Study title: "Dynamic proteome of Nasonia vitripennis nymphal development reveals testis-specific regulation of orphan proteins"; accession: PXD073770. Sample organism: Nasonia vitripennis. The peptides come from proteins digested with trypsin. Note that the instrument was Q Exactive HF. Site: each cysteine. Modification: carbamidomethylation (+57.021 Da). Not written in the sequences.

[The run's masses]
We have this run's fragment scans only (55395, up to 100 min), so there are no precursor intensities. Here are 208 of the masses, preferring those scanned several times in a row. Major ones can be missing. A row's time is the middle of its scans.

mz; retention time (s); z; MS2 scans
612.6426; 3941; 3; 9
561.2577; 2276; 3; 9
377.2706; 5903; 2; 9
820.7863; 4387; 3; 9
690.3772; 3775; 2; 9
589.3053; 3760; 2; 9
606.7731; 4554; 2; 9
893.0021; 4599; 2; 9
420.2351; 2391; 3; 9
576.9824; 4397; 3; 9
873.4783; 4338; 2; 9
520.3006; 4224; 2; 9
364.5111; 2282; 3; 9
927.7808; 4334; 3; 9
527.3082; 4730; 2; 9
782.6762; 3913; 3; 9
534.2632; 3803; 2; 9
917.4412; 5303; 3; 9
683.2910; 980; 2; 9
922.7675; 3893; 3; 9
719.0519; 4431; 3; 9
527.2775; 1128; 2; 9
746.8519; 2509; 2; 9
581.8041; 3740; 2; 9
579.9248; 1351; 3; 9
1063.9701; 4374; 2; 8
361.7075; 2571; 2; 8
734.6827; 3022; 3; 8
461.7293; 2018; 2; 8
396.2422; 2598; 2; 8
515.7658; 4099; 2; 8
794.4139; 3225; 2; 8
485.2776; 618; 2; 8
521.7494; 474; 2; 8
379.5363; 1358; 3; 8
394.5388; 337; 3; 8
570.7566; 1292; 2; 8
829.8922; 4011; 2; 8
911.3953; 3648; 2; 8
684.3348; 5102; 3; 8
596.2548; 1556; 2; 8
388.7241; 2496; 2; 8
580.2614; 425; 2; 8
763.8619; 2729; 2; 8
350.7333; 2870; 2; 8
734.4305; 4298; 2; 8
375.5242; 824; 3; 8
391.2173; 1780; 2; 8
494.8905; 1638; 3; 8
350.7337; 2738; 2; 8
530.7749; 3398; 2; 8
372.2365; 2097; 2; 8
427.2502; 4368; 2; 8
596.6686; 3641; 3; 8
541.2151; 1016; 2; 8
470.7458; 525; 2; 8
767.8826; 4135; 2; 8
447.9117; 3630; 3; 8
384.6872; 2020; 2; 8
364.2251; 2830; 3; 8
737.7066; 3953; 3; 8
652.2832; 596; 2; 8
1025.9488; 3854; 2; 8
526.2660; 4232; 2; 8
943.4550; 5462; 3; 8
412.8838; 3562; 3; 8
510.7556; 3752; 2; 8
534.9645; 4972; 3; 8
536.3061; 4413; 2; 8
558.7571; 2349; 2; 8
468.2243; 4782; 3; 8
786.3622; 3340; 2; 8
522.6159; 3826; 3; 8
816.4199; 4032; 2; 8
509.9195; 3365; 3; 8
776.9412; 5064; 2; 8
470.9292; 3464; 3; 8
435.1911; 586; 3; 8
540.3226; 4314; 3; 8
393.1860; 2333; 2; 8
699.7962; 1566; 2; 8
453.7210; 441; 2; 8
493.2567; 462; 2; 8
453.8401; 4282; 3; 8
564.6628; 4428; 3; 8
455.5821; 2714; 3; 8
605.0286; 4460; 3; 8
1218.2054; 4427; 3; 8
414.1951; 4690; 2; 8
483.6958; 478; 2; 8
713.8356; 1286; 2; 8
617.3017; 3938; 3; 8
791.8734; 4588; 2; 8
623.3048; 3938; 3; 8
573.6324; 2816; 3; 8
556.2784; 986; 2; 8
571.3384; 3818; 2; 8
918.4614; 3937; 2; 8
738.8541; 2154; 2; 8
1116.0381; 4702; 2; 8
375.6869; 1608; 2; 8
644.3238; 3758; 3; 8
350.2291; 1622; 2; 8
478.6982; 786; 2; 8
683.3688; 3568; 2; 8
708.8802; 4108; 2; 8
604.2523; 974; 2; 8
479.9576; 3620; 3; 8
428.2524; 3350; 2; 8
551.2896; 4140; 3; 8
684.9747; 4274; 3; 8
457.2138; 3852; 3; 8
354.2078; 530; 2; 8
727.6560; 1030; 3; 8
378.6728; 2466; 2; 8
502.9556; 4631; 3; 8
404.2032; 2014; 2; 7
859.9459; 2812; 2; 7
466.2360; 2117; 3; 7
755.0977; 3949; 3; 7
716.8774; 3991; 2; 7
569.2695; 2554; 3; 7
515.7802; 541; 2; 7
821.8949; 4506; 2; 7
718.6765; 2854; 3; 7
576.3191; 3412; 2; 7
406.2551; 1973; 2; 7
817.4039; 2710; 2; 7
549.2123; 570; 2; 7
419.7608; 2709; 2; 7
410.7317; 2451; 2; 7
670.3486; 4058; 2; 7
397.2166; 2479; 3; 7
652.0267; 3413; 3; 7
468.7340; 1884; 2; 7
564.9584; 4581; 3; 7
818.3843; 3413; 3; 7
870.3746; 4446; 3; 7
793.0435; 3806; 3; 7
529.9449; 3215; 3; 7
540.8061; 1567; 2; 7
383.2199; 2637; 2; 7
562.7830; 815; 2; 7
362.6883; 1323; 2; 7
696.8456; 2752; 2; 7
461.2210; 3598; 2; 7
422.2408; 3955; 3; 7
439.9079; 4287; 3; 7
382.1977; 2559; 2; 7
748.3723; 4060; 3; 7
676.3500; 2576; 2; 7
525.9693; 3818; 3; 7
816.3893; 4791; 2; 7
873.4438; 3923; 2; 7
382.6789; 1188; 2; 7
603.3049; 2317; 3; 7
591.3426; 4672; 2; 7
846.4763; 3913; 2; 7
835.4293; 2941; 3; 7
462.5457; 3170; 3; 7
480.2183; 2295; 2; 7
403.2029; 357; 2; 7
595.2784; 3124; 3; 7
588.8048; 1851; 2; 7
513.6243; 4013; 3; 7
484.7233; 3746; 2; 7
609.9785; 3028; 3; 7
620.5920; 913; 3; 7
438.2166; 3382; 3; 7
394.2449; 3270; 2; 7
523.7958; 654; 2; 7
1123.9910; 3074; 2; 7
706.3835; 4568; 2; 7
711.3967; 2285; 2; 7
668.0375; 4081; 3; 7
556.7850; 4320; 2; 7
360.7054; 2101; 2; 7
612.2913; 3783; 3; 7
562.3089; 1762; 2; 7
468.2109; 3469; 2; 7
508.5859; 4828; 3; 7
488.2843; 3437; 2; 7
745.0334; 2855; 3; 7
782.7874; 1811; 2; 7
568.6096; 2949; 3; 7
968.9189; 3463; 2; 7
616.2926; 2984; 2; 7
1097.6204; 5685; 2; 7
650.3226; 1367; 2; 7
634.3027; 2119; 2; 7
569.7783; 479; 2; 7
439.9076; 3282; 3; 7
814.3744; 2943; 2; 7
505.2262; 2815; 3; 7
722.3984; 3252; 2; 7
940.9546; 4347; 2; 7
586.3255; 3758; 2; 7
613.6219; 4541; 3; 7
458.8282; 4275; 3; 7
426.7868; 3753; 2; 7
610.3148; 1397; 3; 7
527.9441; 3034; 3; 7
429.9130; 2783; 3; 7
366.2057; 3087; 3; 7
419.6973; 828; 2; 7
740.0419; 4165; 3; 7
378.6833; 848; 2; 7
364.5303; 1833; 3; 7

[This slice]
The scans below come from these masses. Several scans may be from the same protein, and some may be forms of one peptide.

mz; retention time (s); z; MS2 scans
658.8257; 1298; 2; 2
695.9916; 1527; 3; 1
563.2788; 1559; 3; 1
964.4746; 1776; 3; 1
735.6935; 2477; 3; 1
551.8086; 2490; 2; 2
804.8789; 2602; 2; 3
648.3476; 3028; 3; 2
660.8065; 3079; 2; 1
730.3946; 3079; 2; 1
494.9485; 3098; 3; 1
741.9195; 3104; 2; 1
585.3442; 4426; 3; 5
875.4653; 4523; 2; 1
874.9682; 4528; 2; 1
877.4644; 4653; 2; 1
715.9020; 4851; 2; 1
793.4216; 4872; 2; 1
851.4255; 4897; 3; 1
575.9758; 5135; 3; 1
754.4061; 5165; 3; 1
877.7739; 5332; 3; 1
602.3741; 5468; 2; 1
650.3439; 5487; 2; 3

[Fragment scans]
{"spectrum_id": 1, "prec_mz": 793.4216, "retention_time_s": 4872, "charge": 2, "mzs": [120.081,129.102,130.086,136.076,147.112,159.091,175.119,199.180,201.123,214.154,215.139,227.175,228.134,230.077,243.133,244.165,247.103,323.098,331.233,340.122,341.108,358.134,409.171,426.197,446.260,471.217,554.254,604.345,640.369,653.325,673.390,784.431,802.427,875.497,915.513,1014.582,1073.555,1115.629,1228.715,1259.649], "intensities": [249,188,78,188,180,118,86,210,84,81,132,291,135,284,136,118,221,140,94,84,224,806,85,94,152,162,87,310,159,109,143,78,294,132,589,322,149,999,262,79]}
Top hit: DNQITVIENLDALK
Probability correct: 0.99
Runners-up: none close
Source protein: Dynein axonemal assembly factor 1 homolog (100117790, A0A7M7H1I1)
Peaks accounted for:
- y1-H2O, 129.10
- y1-NH3, 130.09
- y1, 147.11
- internal TV, 201.12
- internal IT, 215.14
- internal NL, 228.13
- b2, 230.08
- internal IE, 243.13
- y3, 331.23
- b3-H2O, 340.12
- b3-NH3, 341.11
- b3, 358.13
- y4, 446.26
- b4, 471.22
- b5-H2O, 554.25
- b6-H2O, 653.33
- y6, 673.39
- y7, 802.43
- y8, 915.51
- y9, 1014.58
- y10, 1115.63
- y11, 1228.72

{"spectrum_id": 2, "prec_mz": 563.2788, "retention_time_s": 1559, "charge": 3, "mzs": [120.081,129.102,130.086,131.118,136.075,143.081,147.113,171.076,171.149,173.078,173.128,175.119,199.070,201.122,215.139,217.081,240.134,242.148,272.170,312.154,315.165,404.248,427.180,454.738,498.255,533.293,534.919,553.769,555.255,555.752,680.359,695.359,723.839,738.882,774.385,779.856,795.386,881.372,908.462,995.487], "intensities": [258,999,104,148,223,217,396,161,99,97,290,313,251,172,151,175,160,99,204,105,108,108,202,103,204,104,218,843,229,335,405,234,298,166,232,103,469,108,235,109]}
Top hit: no confident match

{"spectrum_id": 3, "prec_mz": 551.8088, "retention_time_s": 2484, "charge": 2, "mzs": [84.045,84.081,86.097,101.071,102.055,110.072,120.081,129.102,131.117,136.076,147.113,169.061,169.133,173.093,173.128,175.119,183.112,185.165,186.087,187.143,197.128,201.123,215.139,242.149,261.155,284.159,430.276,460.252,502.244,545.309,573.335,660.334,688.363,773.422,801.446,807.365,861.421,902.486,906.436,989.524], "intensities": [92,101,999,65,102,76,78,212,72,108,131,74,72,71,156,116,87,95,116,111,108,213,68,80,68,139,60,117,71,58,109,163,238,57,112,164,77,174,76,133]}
Top hit: ISTLDLAQNK
Probability correct: 0.99
Runners-up: none close
Source protein: Dynein axonemal assembly factor 1 homolog (100117790, A0A7M7H1I1)
Peaks accounted for:
- imm(Q-NH3), 84.05
- imm(K-NH3), 84.08
- imm(L/I), 86.10
- imm(Q), 101.07
- y1-H2O, 129.10
- y1, 147.11
- a2, 173.13
- b2-H2O, 183.11
- internal TL-CO, 187.14
- internal TL-H2O, 197.13
- b2, 201.12
- internal TL, 215.14
- y2, 261.16
- b3-H2O, 284.16
- y4, 460.25
- y5, 573.34
- y6, 688.36
- y7, 801.45
- y8, 902.49
- y9, 989.52

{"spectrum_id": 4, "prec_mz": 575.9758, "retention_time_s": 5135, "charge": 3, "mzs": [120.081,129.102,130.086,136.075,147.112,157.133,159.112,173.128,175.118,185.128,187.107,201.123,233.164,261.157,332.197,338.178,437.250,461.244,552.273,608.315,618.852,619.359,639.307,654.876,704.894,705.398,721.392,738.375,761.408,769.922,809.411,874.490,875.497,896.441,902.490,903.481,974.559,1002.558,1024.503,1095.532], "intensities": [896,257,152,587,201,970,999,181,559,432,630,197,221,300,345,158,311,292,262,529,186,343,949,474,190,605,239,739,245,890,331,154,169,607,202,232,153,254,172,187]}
Top hit: SVLFALAQSAVSDVYR
Probability correct: 0.99
Runners-up: none close
Source protein: Uncharacterized protein (A0A7M7R498)
Peaks accounted for:
- imm(F), 120.08
- imm(Y), 136.08
- internal AL-CO, 157.13
- a2, 159.11
- y1, 175.12
- internal AL, 185.13
- b2, 187.11
- internal LF-CO, 233.16
- internal LF, 261.16
- internal LFA, 332.20
- y2, 338.18
- y3, 437.25
- y4, 552.27
- y5, 639.31
- y6, 738.38
- y14-H2O^2, 761.41
- y7, 809.41
- y8, 896.44
- y9, 1024.50
- y10, 1095.53

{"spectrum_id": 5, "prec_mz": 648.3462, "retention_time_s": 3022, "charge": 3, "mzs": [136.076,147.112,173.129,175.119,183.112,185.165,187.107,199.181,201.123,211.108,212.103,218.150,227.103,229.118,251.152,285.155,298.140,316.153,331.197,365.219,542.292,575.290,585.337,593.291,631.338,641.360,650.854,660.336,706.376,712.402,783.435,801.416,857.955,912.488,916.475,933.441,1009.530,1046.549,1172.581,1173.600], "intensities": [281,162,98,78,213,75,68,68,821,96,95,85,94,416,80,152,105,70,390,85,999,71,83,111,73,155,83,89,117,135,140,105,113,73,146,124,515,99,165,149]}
Top hit: EVIDSVKYPEAAVPNPSK
Probability correct: 0.90
Runners-up: none close
Source protein: Uncharacterized protein (A0A7M7R498)
Peaks accounted for:
- imm(Y), 136.08
- y1, 147.11
- internal SV, 187.11
- a2, 201.12
- b2-H2O, 211.11
- internal PN, 212.10
- internal PE, 227.10
- b2, 229.12
- internal PEA, 298.14
- y3, 331.20
- y5, 542.29
- y6, 641.36
- y12^2, 650.85
- y7, 712.40
- y8, 783.44
- y15^2, 801.42
- y16^2, 857.96
- y9, 912.49
- b8-H2O, 916.48
- y10, 1009.53
- y11, 1172.58

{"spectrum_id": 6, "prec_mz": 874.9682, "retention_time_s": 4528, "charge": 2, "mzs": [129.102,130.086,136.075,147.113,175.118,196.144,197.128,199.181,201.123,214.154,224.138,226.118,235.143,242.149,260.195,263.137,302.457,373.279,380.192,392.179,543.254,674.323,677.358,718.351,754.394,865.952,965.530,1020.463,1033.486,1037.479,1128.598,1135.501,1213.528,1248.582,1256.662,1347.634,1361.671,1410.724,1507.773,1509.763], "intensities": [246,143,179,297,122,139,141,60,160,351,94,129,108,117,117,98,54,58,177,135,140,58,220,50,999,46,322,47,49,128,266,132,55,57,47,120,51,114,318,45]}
Top hit: QLPGPQYSYNIDLIK
Probability correct: 0.99
Runners-up: none close
Source protein: Outer dense fiber protein 3-like protein 2 (100119963, A0A7M7LRF1)
Peaks accounted for:
- y1-H2O, 129.10
- y1-NH3, 130.09
- imm(Y), 136.08
- y1, 147.11
- a2, 214.15
- b2-H2O, 224.14
- internal PQ, 226.12
- b2, 242.15
- y2, 260.20
- y3, 373.28
- internal PGPQ, 380.19
- internal PGPQY, 543.25
- y11^2, 677.36
- y13^2, 754.39
- p-H2O^2, 865.95
- y8, 965.53
- y9, 1128.60
- y10, 1256.66
- y12, 1410.72
- y13, 1507.77

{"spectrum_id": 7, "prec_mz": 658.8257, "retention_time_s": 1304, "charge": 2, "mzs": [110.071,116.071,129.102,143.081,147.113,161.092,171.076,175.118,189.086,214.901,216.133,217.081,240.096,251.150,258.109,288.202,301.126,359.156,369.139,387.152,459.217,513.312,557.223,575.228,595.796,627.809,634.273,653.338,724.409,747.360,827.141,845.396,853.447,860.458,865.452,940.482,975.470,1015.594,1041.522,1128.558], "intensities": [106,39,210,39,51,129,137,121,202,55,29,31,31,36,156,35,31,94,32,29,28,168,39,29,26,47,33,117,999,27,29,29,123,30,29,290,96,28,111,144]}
Top hit: STSTSEPNPQIR
Probability correct: 0.99
Runners-up: none close
Source protein: Uncharacterized protein (A0A7M7R498)
Peaks accounted for:
- a2, 161.09
- b2-H2O, 171.08
- y1, 175.12
- b2, 189.09
- internal SE, 217.08
- b3-H2O, 258.11
- y2, 288.20
- b4-H2O, 359.16
- y4, 513.31
- b6-H2O, 575.23
- y6, 724.41
- y7, 853.45
- y8, 940.48
- y9, 1041.52
- y10, 1128.56

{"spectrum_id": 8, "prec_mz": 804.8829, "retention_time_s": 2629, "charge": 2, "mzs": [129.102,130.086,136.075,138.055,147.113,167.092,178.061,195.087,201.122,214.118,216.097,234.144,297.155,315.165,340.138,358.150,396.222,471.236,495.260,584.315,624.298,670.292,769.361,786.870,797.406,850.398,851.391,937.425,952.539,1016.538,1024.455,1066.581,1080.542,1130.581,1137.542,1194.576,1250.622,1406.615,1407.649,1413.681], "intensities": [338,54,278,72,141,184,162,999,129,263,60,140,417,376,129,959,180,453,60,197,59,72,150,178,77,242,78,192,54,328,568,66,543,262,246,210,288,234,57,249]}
Top hit: unknown

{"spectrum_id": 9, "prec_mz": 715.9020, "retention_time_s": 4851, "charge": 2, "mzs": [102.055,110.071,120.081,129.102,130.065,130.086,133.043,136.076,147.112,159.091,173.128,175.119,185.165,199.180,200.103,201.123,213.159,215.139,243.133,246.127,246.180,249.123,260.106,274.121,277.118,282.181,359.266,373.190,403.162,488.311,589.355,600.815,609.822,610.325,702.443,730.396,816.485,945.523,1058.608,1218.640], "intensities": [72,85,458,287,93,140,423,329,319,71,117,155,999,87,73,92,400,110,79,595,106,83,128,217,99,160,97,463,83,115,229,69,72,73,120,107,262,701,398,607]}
Top hit: IVCIENLTELVK
Probability correct: 0.99
Runners-up: none close
Source protein: Dynein axonemal assembly factor 1 homolog (100117790, A0A7M7H1I1)
Peaks accounted for:
- imm(E), 102.06
- y1-H2O, 129.10
- y1-NH3, 130.09
- imm(C(cam)), 133.04
- y1, 147.11
- a2, 185.17
- b2, 213.16
- internal LT, 215.14
- internal IE, 243.13
- internal CI-CO, 246.13
- y2, 246.18
- internal VC, 260.11
- internal CI, 274.12
- y3, 359.27
- b3, 373.19
- internal CIE, 403.16
- y4, 488.31
- y5, 589.36
- y10-H2O^2, 600.82
- y10^2, 609.82
- y10^2 iso1, 610.33
- y6, 702.44
- y7, 816.49
- y8, 945.52
- y9, 1058.61
- y10, 1218.64

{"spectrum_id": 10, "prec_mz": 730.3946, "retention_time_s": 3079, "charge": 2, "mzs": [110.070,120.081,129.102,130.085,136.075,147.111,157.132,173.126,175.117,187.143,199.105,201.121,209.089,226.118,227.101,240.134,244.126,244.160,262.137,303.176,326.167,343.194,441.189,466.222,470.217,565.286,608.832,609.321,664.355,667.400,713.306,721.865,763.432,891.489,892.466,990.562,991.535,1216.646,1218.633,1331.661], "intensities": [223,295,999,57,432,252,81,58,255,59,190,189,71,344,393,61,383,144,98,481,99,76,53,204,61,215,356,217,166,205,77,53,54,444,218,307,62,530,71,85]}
Top hit: KDPEVGAVVVGFDK
Probability correct: 0.99
Runners-up: none close
Source protein: Phosphoglycolate phosphatase (100119239, A0A7M7G4J7)
Peaks accounted for:
- imm(F), 120.08
- y1-H2O, 129.10
- y1-NH3, 130.09
- y1, 147.11
- b2-H2O, 226.12
- b2-NH3, 227.10
- b2, 244.13
- y2, 262.14
- internal PEV, 326.17
- y4, 466.22
- b4, 470.22
- y5, 565.29
- y12^2, 608.83
- y6, 664.36
- p-NH3^2, 721.87
- y7, 763.43
- y9, 891.49
- y10, 990.56
- y12, 1216.65
- y13, 1331.66

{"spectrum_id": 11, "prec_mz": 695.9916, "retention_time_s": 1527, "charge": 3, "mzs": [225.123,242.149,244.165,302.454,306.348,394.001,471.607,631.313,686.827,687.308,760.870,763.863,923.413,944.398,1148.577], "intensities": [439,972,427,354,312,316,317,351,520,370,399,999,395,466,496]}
Top hit: LQCTGPGPYSITHHM(+15.99)TNR
Probability correct: 0.60
Runners-up: none close
Source protein: Outer dense fiber protein 3-like protein 2 (100119963, A0A7M7LRF1), if the peptide is right
Peaks accounted for:
- b2-NH3, 225.12
- b2, 242.15
- y11^2, 686.83
- y13^2, 763.86

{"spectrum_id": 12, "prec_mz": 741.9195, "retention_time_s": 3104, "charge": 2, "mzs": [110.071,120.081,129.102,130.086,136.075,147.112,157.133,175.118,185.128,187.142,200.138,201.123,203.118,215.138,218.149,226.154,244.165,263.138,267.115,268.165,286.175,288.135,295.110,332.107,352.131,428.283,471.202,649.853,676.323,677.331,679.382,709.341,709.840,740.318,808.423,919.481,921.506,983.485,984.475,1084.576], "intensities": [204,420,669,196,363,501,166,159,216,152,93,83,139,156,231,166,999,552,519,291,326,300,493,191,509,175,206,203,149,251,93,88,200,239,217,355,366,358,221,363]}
Top hit: LATIYLEHNPIAK
Probability correct: 0.99
Runners-up: none close
Source protein: Dynein axonemal assembly factor 1 homolog (100117790, A0A7M7H1I1)
Peaks accounted for:
- imm(H), 110.07
- y1-H2O, 129.10
- y1-NH3, 130.09
- imm(Y), 136.08
- y1, 147.11
- a2, 157.13
- b2, 185.13
- y2-H2O, 200.14
- y2-NH3, 201.12
- y2, 218.15
- b3-H2O, 268.17
- b3, 286.18
- y4, 428.28
- y11^2, 649.85
- y6, 679.38
- y7, 808.42
- y8, 921.51
- y9, 1084.58

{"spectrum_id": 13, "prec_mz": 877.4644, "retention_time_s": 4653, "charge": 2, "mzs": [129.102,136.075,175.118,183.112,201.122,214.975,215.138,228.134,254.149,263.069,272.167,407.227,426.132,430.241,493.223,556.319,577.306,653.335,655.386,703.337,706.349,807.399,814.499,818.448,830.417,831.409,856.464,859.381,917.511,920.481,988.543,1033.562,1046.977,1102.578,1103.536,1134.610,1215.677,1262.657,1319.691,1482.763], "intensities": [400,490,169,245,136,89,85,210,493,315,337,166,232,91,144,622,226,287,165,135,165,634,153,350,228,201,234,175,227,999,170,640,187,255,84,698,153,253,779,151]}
Top hit: ISAYGQTIITEFSAPR
Probability correct: 0.90
Runners-up: none close
Source protein: Uncharacterized protein (A0A7M7R498)
Peaks accounted for:
- imm(Y), 136.08
- y1, 175.12
- b2-H2O, 183.11
- b2, 201.12
- internal TI, 215.14
- b3-H2O, 254.15
- y2, 272.17
- y4, 430.24
- y5, 577.31
- b7-H2O, 703.34
- y6, 706.35
- y7, 807.40
- y8, 920.48
- y9, 1033.56
- y10, 1134.61
- y11, 1262.66
- y12, 1319.69
Apparently also in the isolation window: LNYM(+15.99)LNAVYVPGINR (2+, m/z 876.96): b2 228.13, y5 556.32, y6 655.39, y7 818.45, y8 917.51, y11 1215.68

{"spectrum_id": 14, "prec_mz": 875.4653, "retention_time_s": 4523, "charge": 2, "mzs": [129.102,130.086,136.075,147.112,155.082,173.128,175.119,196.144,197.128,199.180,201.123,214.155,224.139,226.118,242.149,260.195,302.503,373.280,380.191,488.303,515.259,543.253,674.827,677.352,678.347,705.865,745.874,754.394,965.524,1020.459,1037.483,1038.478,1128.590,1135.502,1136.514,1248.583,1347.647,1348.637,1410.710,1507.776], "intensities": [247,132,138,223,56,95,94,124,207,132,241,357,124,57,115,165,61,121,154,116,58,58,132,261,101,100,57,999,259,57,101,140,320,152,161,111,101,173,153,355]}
Top hit: QLPGPQYSYNIDLIK at M+1
Probability correct: 0.99
Runners-up: none close
Source protein: Outer dense fiber protein 3-like protein 2 (100119963, A0A7M7LRF1)
Peaks accounted for:
- y1-H2O, 129.10
- y1-NH3, 130.09
- imm(Y), 136.08
- y1, 147.11
- internal PG, 155.08
- a2, 214.16
- b2-H2O, 224.14
- internal PQ, 226.12
- b2, 242.15
- y2, 260.20
- y3, 373.28
- internal PGPQ, 380.19
- y4, 488.30
- internal PGPQY, 543.25
- y11^2, 677.35
- y12^2, 705.87
- y13-NH3^2, 745.87
- y13^2, 754.39
- y8, 965.52
- y9, 1128.59
- y12, 1410.71
- y13, 1507.78

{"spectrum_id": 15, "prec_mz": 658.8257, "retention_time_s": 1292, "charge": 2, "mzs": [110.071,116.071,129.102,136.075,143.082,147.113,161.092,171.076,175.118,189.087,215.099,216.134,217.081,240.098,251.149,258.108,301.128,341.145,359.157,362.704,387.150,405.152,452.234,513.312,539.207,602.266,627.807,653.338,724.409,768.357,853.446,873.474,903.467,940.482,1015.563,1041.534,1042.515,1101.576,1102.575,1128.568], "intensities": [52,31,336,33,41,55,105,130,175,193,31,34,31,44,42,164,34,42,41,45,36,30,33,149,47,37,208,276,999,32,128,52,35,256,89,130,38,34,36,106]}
Same precursor as scan 7 and at about the same time. Shared peaks include that scan's b2, y1, y4, y6, y7, y8, y9 and y10.
Top hit: STSTSEPNPQIR
Probability correct: 0.99
Runners-up: none close
Source protein: Uncharacterized protein (A0A7M7R498)
Peaks accounted for:
- a2, 161.09
- b2-H2O, 171.08
- y1, 175.12
- b2, 189.09
- internal SE, 217.08
- b3-H2O, 258.11
- internal EPN, 341.15
- b4-H2O, 359.16
- y6^2, 362.70
- y4, 513.31
- y6, 724.41
- y7, 853.45
- y8, 940.48
- y9, 1041.53
- y10, 1128.57

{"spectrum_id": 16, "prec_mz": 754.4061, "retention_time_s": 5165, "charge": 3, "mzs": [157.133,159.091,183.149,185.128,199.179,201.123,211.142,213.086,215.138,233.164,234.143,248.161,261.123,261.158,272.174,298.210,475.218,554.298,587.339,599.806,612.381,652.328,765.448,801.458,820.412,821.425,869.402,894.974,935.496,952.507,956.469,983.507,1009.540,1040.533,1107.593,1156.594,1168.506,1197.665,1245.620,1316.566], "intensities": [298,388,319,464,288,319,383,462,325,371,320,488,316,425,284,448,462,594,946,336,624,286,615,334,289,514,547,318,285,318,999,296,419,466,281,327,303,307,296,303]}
Top hit: no reliable match

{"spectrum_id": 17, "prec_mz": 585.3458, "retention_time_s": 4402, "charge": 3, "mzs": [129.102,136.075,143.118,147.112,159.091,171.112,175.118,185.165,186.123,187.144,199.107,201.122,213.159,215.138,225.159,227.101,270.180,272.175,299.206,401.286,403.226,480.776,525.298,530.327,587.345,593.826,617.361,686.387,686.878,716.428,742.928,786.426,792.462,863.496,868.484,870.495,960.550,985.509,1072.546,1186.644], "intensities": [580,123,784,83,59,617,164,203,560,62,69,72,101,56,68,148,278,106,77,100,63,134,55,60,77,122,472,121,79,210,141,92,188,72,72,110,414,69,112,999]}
Top hit: AVVLGKPEPFVSELIR
Probability correct: 0.99
Runners-up: none close
Source protein: Phosphoglycolate phosphatase (100119239, A0A7M7G4J7)
Peaks accounted for:
- a2, 143.12
- b2, 171.11
- y1, 175.12
- internal VL-CO, 185.17
- internal GK, 186.12
- internal PE-CO, 199.11
- internal VL, 213.16
- internal PE, 227.10
- b3, 270.18
- internal LGK, 299.21
- y3, 401.29
- y8^2, 480.78
- y4, 530.33
- y10^2, 593.83
- y5, 617.36
- y12^2, 686.39
- y6, 716.43
- y13^2, 742.93
- y14^2, 792.46
- y7, 863.50
- y8, 960.55
- y10, 1186.64

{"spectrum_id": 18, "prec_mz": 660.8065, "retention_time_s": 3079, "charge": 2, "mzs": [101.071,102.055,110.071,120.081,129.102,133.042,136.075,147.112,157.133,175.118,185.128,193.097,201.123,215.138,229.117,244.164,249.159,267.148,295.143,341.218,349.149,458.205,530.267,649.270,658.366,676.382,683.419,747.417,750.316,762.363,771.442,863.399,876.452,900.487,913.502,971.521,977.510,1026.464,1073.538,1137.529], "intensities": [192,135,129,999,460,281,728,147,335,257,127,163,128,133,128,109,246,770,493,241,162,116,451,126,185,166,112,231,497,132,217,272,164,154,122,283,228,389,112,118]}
Top hit: FFYITNNNCK
Probability correct: 0.99
Runners-up: none close
Source protein: Phosphoglycolate phosphatase (100119239, A0A7M7G4J7)
Peaks accounted for:
- imm(F), 120.08
- y1-H2O, 129.10
- imm(C(cam)), 133.04
- imm(Y), 136.08
- y1, 147.11
- internal IT, 215.14
- a2, 267.15
- b2, 295.14
- b3, 458.21
- y5, 649.27
- y6, 750.32
- y7, 863.40
- y8, 1026.46
Apparently also in the isolation window: AICTEAGLM(+15.99)ALR (2+, m/z 661.33): y1 175.12, b2 185.13, y6 676.38, y7 747.42, y8 876.45, y9 977.51, y10 1137.53

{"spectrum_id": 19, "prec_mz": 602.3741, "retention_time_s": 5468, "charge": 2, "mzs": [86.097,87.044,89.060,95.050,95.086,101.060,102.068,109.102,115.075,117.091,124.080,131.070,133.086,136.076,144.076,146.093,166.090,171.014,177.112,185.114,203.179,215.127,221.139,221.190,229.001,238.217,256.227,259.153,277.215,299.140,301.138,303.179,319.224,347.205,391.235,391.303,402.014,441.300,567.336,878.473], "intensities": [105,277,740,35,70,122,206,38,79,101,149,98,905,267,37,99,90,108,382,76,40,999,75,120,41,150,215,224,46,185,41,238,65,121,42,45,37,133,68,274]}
Top hit: none found

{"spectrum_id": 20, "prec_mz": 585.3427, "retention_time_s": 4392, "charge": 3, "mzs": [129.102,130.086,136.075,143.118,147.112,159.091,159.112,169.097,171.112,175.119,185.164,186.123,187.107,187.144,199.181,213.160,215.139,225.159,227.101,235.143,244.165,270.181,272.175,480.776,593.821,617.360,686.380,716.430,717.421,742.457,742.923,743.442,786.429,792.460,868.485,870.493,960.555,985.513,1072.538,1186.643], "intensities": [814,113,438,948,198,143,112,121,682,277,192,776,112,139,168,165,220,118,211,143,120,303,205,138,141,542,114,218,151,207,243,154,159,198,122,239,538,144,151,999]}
Same precursor as scan 17 and at about the same time. The peaks in common include that scan's y6, y8, y8^2, y10, y10^2, y12^2, y13^2 and y14^2.
Top hit: AVVLGKPEPFVSELIR
Probability correct: 0.99
Runners-up: none close
Source protein: Phosphoglycolate phosphatase (100119239, A0A7M7G4J7)
Peaks accounted for:
- a2, 143.12
- internal VS-CO, 159.11
- internal VS-H2O, 169.10
- b2, 171.11
- y1, 175.12
- internal VL-CO, 185.16
- internal GK, 186.12
- internal VS, 187.11
- internal VL, 213.16
- internal PE, 227.10
- b3, 270.18
- y8^2, 480.78
- y10^2, 593.82
- y5, 617.36
- y12^2, 686.38
- y6, 716.43
- y13^2, 742.92
- y14^2, 792.46
- y8, 960.56
- y10, 1186.64

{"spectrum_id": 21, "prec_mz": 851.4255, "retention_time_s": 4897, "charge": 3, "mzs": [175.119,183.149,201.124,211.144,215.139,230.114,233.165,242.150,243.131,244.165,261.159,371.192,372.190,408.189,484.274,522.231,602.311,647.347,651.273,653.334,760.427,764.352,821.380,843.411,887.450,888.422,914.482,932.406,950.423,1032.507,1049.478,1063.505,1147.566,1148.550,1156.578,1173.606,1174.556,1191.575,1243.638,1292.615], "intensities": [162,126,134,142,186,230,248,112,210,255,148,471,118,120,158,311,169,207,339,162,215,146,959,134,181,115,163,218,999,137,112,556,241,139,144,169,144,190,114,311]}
Top hit: LEQLYLSENGLTQIEGLENCTK
Probability correct: 0.99
Runners-up: none close
Source protein: Dynein axonemal assembly factor 1 homolog (100117790, A0A7M7H1I1)
Peaks accounted for:
- internal LS, 201.12
- a2, 215.14
- internal TQ, 230.11
- internal QL, 242.15
- b2, 243.13
- b3, 371.19
- y3, 408.19
- b4, 484.27
- y4, 522.23
- b5, 647.35
- y5, 651.27
- b6, 760.43
- y6, 764.35
- y7, 821.38
- y16-NH3^2, 888.42
- y8-H2O, 932.41
- y8, 950.42
- y9, 1063.51
- b10, 1147.57
- y10-NH3, 1174.56
- y10, 1191.58
- b11-NH3, 1243.64
- y11, 1292.62

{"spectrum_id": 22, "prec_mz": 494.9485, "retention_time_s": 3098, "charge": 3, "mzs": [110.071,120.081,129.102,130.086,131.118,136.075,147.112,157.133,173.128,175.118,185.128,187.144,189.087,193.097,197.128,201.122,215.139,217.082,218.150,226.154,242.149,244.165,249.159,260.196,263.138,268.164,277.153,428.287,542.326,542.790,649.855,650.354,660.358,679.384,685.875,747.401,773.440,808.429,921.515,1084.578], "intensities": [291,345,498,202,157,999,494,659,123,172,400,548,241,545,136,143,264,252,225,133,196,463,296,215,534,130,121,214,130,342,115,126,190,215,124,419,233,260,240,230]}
Same neutral mass as scan 12, in a different charge state and at about the same time. The peaks in common include that scan's y1, y2, y4, y6, y7, y8, y9 and y11^2.
Top hit: LATIYLEHNPIAK
Probability correct: 0.99
Runners-up: none close
Source protein: Dynein axonemal assembly factor 1 homolog (100117790, A0A7M7H1I1)
Peaks accounted for:
- imm(H), 110.07
- y1-H2O, 129.10
- y1-NH3, 130.09
- imm(Y), 136.08
- y1, 147.11
- a2, 157.13
- b2, 185.13
- internal TI-CO, 187.14
- internal TI-H2O, 197.13
- y2-NH3, 201.12
- internal TI, 215.14
- y2, 218.15
- internal IY-CO, 249.16
- b3-H2O, 268.16
- internal IY, 277.15
- y4, 428.29
- y5, 542.33
- y9^2, 542.79
- y11^2, 649.86
- y11^2 iso1, 650.35
- b12-NH3^2, 660.36
- y6, 679.38
- y7, 808.43
- y8, 921.52
- y9, 1084.58

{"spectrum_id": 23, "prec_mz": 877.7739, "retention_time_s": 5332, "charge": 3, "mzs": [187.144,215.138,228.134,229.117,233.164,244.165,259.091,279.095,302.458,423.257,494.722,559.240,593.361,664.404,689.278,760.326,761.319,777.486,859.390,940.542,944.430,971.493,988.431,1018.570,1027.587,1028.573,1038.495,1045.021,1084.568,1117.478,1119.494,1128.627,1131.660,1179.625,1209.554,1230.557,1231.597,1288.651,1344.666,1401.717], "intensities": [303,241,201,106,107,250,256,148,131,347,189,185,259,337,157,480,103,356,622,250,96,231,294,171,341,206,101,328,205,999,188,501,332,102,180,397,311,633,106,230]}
Top hit: SHTYEAAVEEILCTSYLAAVYLK
Probability correct: 0.99
Runners-up: none close
Source protein: Phosphoglycolate phosphatase (100119239, A0A7M7G4J7)
Peaks accounted for:
- internal VE, 229.12
- internal EE, 259.09
- y3, 423.26
- b9^2, 494.72
- b10^2, 559.24
- y5, 593.36
- y6, 664.40
- b6, 689.28
- b7, 760.33
- y7, 777.49
- b8, 859.39
- y8, 940.54
- b9, 988.43
- y9, 1027.59
- b10, 1117.48
- y10, 1128.63
- b11, 1230.56
- y11, 1288.65
- y12, 1401.72

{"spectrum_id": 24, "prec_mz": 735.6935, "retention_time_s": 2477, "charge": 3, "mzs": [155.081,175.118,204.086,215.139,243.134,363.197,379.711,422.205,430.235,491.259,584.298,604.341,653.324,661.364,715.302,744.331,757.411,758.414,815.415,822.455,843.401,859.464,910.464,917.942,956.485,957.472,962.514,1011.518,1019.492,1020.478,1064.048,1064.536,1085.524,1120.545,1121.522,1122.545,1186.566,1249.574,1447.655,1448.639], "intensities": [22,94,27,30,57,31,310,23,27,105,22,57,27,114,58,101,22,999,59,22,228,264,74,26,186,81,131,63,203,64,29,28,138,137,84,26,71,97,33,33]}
Top hit: KPETQCVLETCTPGIQTSR
Probability correct: 0.99
Runners-up: none close
Source protein: Uncharacterized protein (A0A7M7R498)
Peaks accounted for:
- internal PG, 155.08
- y1, 175.12
- internal LE-CO, 215.14
- internal LE, 243.13
- y3, 363.20
- y7^2, 379.71
- b7^2, 422.21
- y8^2, 430.24
- y4, 491.26
- b5, 584.30
- y5, 604.34
- y6, 661.36
- internal PETQCV, 715.30
- b6, 744.33
- y7, 758.41
- b7, 843.40
- y8, 859.46
- b8, 956.49
- y9, 1019.49
- b9, 1085.52
- y10, 1120.55
- b10, 1186.57
- y11, 1249.57
- b12, 1447.66

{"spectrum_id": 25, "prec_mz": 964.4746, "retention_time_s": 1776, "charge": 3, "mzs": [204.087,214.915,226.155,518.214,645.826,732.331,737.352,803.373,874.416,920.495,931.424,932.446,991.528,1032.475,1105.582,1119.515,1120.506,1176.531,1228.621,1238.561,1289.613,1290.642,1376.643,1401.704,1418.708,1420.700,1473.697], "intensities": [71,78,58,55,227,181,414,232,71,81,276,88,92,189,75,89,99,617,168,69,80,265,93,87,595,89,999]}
Top hit: KPNPNQQLANNAQPSLGSTGAASNQNNR
Probability correct: 0.99
Runners-up: none close
Source protein: Uncharacterized protein (100121988, A0A7M7ISY5)
Peaks accounted for:
- b2, 226.16
- b12^2, 645.83
- y6, 732.33
- y15^2, 737.35
- y7, 803.37
- y8, 874.42
- b8, 920.50
- y9, 931.42
- b9, 991.53
- y10, 1032.48
- b10, 1105.58
- y11, 1119.52
- y12, 1176.53
- y13, 1289.61
- b12, 1290.64
- y14, 1376.64
- b13, 1418.71
- y15, 1473.70

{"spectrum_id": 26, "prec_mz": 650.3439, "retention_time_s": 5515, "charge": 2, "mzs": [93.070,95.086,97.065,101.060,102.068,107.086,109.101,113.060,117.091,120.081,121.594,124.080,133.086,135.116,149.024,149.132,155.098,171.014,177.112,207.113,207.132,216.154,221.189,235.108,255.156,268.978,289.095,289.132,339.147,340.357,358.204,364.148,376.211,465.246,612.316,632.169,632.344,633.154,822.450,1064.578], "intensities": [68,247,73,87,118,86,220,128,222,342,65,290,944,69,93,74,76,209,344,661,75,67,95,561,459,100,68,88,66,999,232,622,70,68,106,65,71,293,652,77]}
Top hit: no reliable match
A peptide near this m/z would explain some peaks: SFELPIFGNFK (2+, m/z 649.84): b2 235.11, b3 364.15, y4 465.25, y5 612.32, y7 822.45, y9 1064.58

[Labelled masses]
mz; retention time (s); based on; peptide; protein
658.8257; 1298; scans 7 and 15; STSTSEPNPQIR; Uncharacterized protein (A0A7M7R498)
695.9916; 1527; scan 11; LQCTGPGPYSITHHM(+15.99)TNR (uncertain); Outer dense fiber protein 3-like protein 2 (A0A7M7LRF1), if the peptide is right
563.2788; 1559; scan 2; unknown; -
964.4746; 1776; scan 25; KPNPNQQLANNAQPSLGSTGAASNQNNR; Uncharacterized protein (A0A7M7ISY5)
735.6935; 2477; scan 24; KPETQCVLETCTPGIQTSR; Uncharacterized protein (A0A7M7R498)
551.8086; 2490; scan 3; ISTLDLAQNK; Dynein axonemal assembly factor 1 homolog (A0A7M7H1I1)
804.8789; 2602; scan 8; unknown; -
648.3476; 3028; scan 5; EVIDSVKYPEAAVPNPSK; Uncharacterized protein (A0A7M7R498)
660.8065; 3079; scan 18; FFYITNNNCK; Phosphoglycolate phosphatase (A0A7M7G4J7)
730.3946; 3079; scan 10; KDPEVGAVVVGFDK; Phosphoglycolate phosphatase (A0A7M7G4J7)
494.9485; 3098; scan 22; LATIYLEHNPIAK; Dynein axonemal assembly factor 1 homolog (A0A7M7H1I1)
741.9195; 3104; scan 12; LATIYLEHNPIAK; Dynein axonemal assembly factor 1 homolog (A0A7M7H1I1)
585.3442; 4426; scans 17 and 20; AVVLGKPEPFVSELIR; Phosphoglycolate phosphatase (A0A7M7G4J7)
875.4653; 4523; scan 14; QLPGPQYSYNIDLIK at M+1; Outer dense fiber protein 3-like protein 2 (A0A7M7LRF1)
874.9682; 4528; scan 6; QLPGPQYSYNIDLIK; Outer dense fiber protein 3-like protein 2 (A0A7M7LRF1)
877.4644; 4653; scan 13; ISAYGQTIITEFSAPR; Uncharacterized protein (A0A7M7R498)
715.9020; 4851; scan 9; IVCIENLTELVK; Dynein axonemal assembly factor 1 homolog (A0A7M7H1I1)
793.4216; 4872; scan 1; DNQITVIENLDALK; Dynein axonemal assembly factor 1 homolog (A0A7M7H1I1)
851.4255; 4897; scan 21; LEQLYLSENGLTQIEGLENCTK; Dynein axonemal assembly factor 1 homolog (A0A7M7H1I1)
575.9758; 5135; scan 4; SVLFALAQSAVSDVYR; Uncharacterized protein (A0A7M7R498)
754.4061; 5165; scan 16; unknown; -
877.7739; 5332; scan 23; SHTYEAAVEEILCTSYLAAVYLK; Phosphoglycolate phosphatase (A0A7M7G4J7)
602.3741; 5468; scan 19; unknown; -
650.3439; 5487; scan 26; unknown; -

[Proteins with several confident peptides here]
- Scans 1, 3, 9, 12, 21 and 22: 5 peptides of Dynein axonemal assembly factor 1 homolog (100117790, A0A7M7H1I1). These scans cover residues 88-101, 201-244 and 282-294 of its 318 residues.
- Scans 4, 5, 7, 13, 15 and 24: 5 peptides of Uncharacterized protein (A0A7M7R498). These scans cover residues 6-17, 93-108, 147-164, 188-203 and 284-302 of its 417 residues.
- Scans 10, 17, 18, 20 and 23: 4 peptides of Phosphoglycolate phosphatase (100119239, A0A7M7G4J7). These scans cover residues 56-65, 76-98, 146-159 and 215-230 of its 304 residues.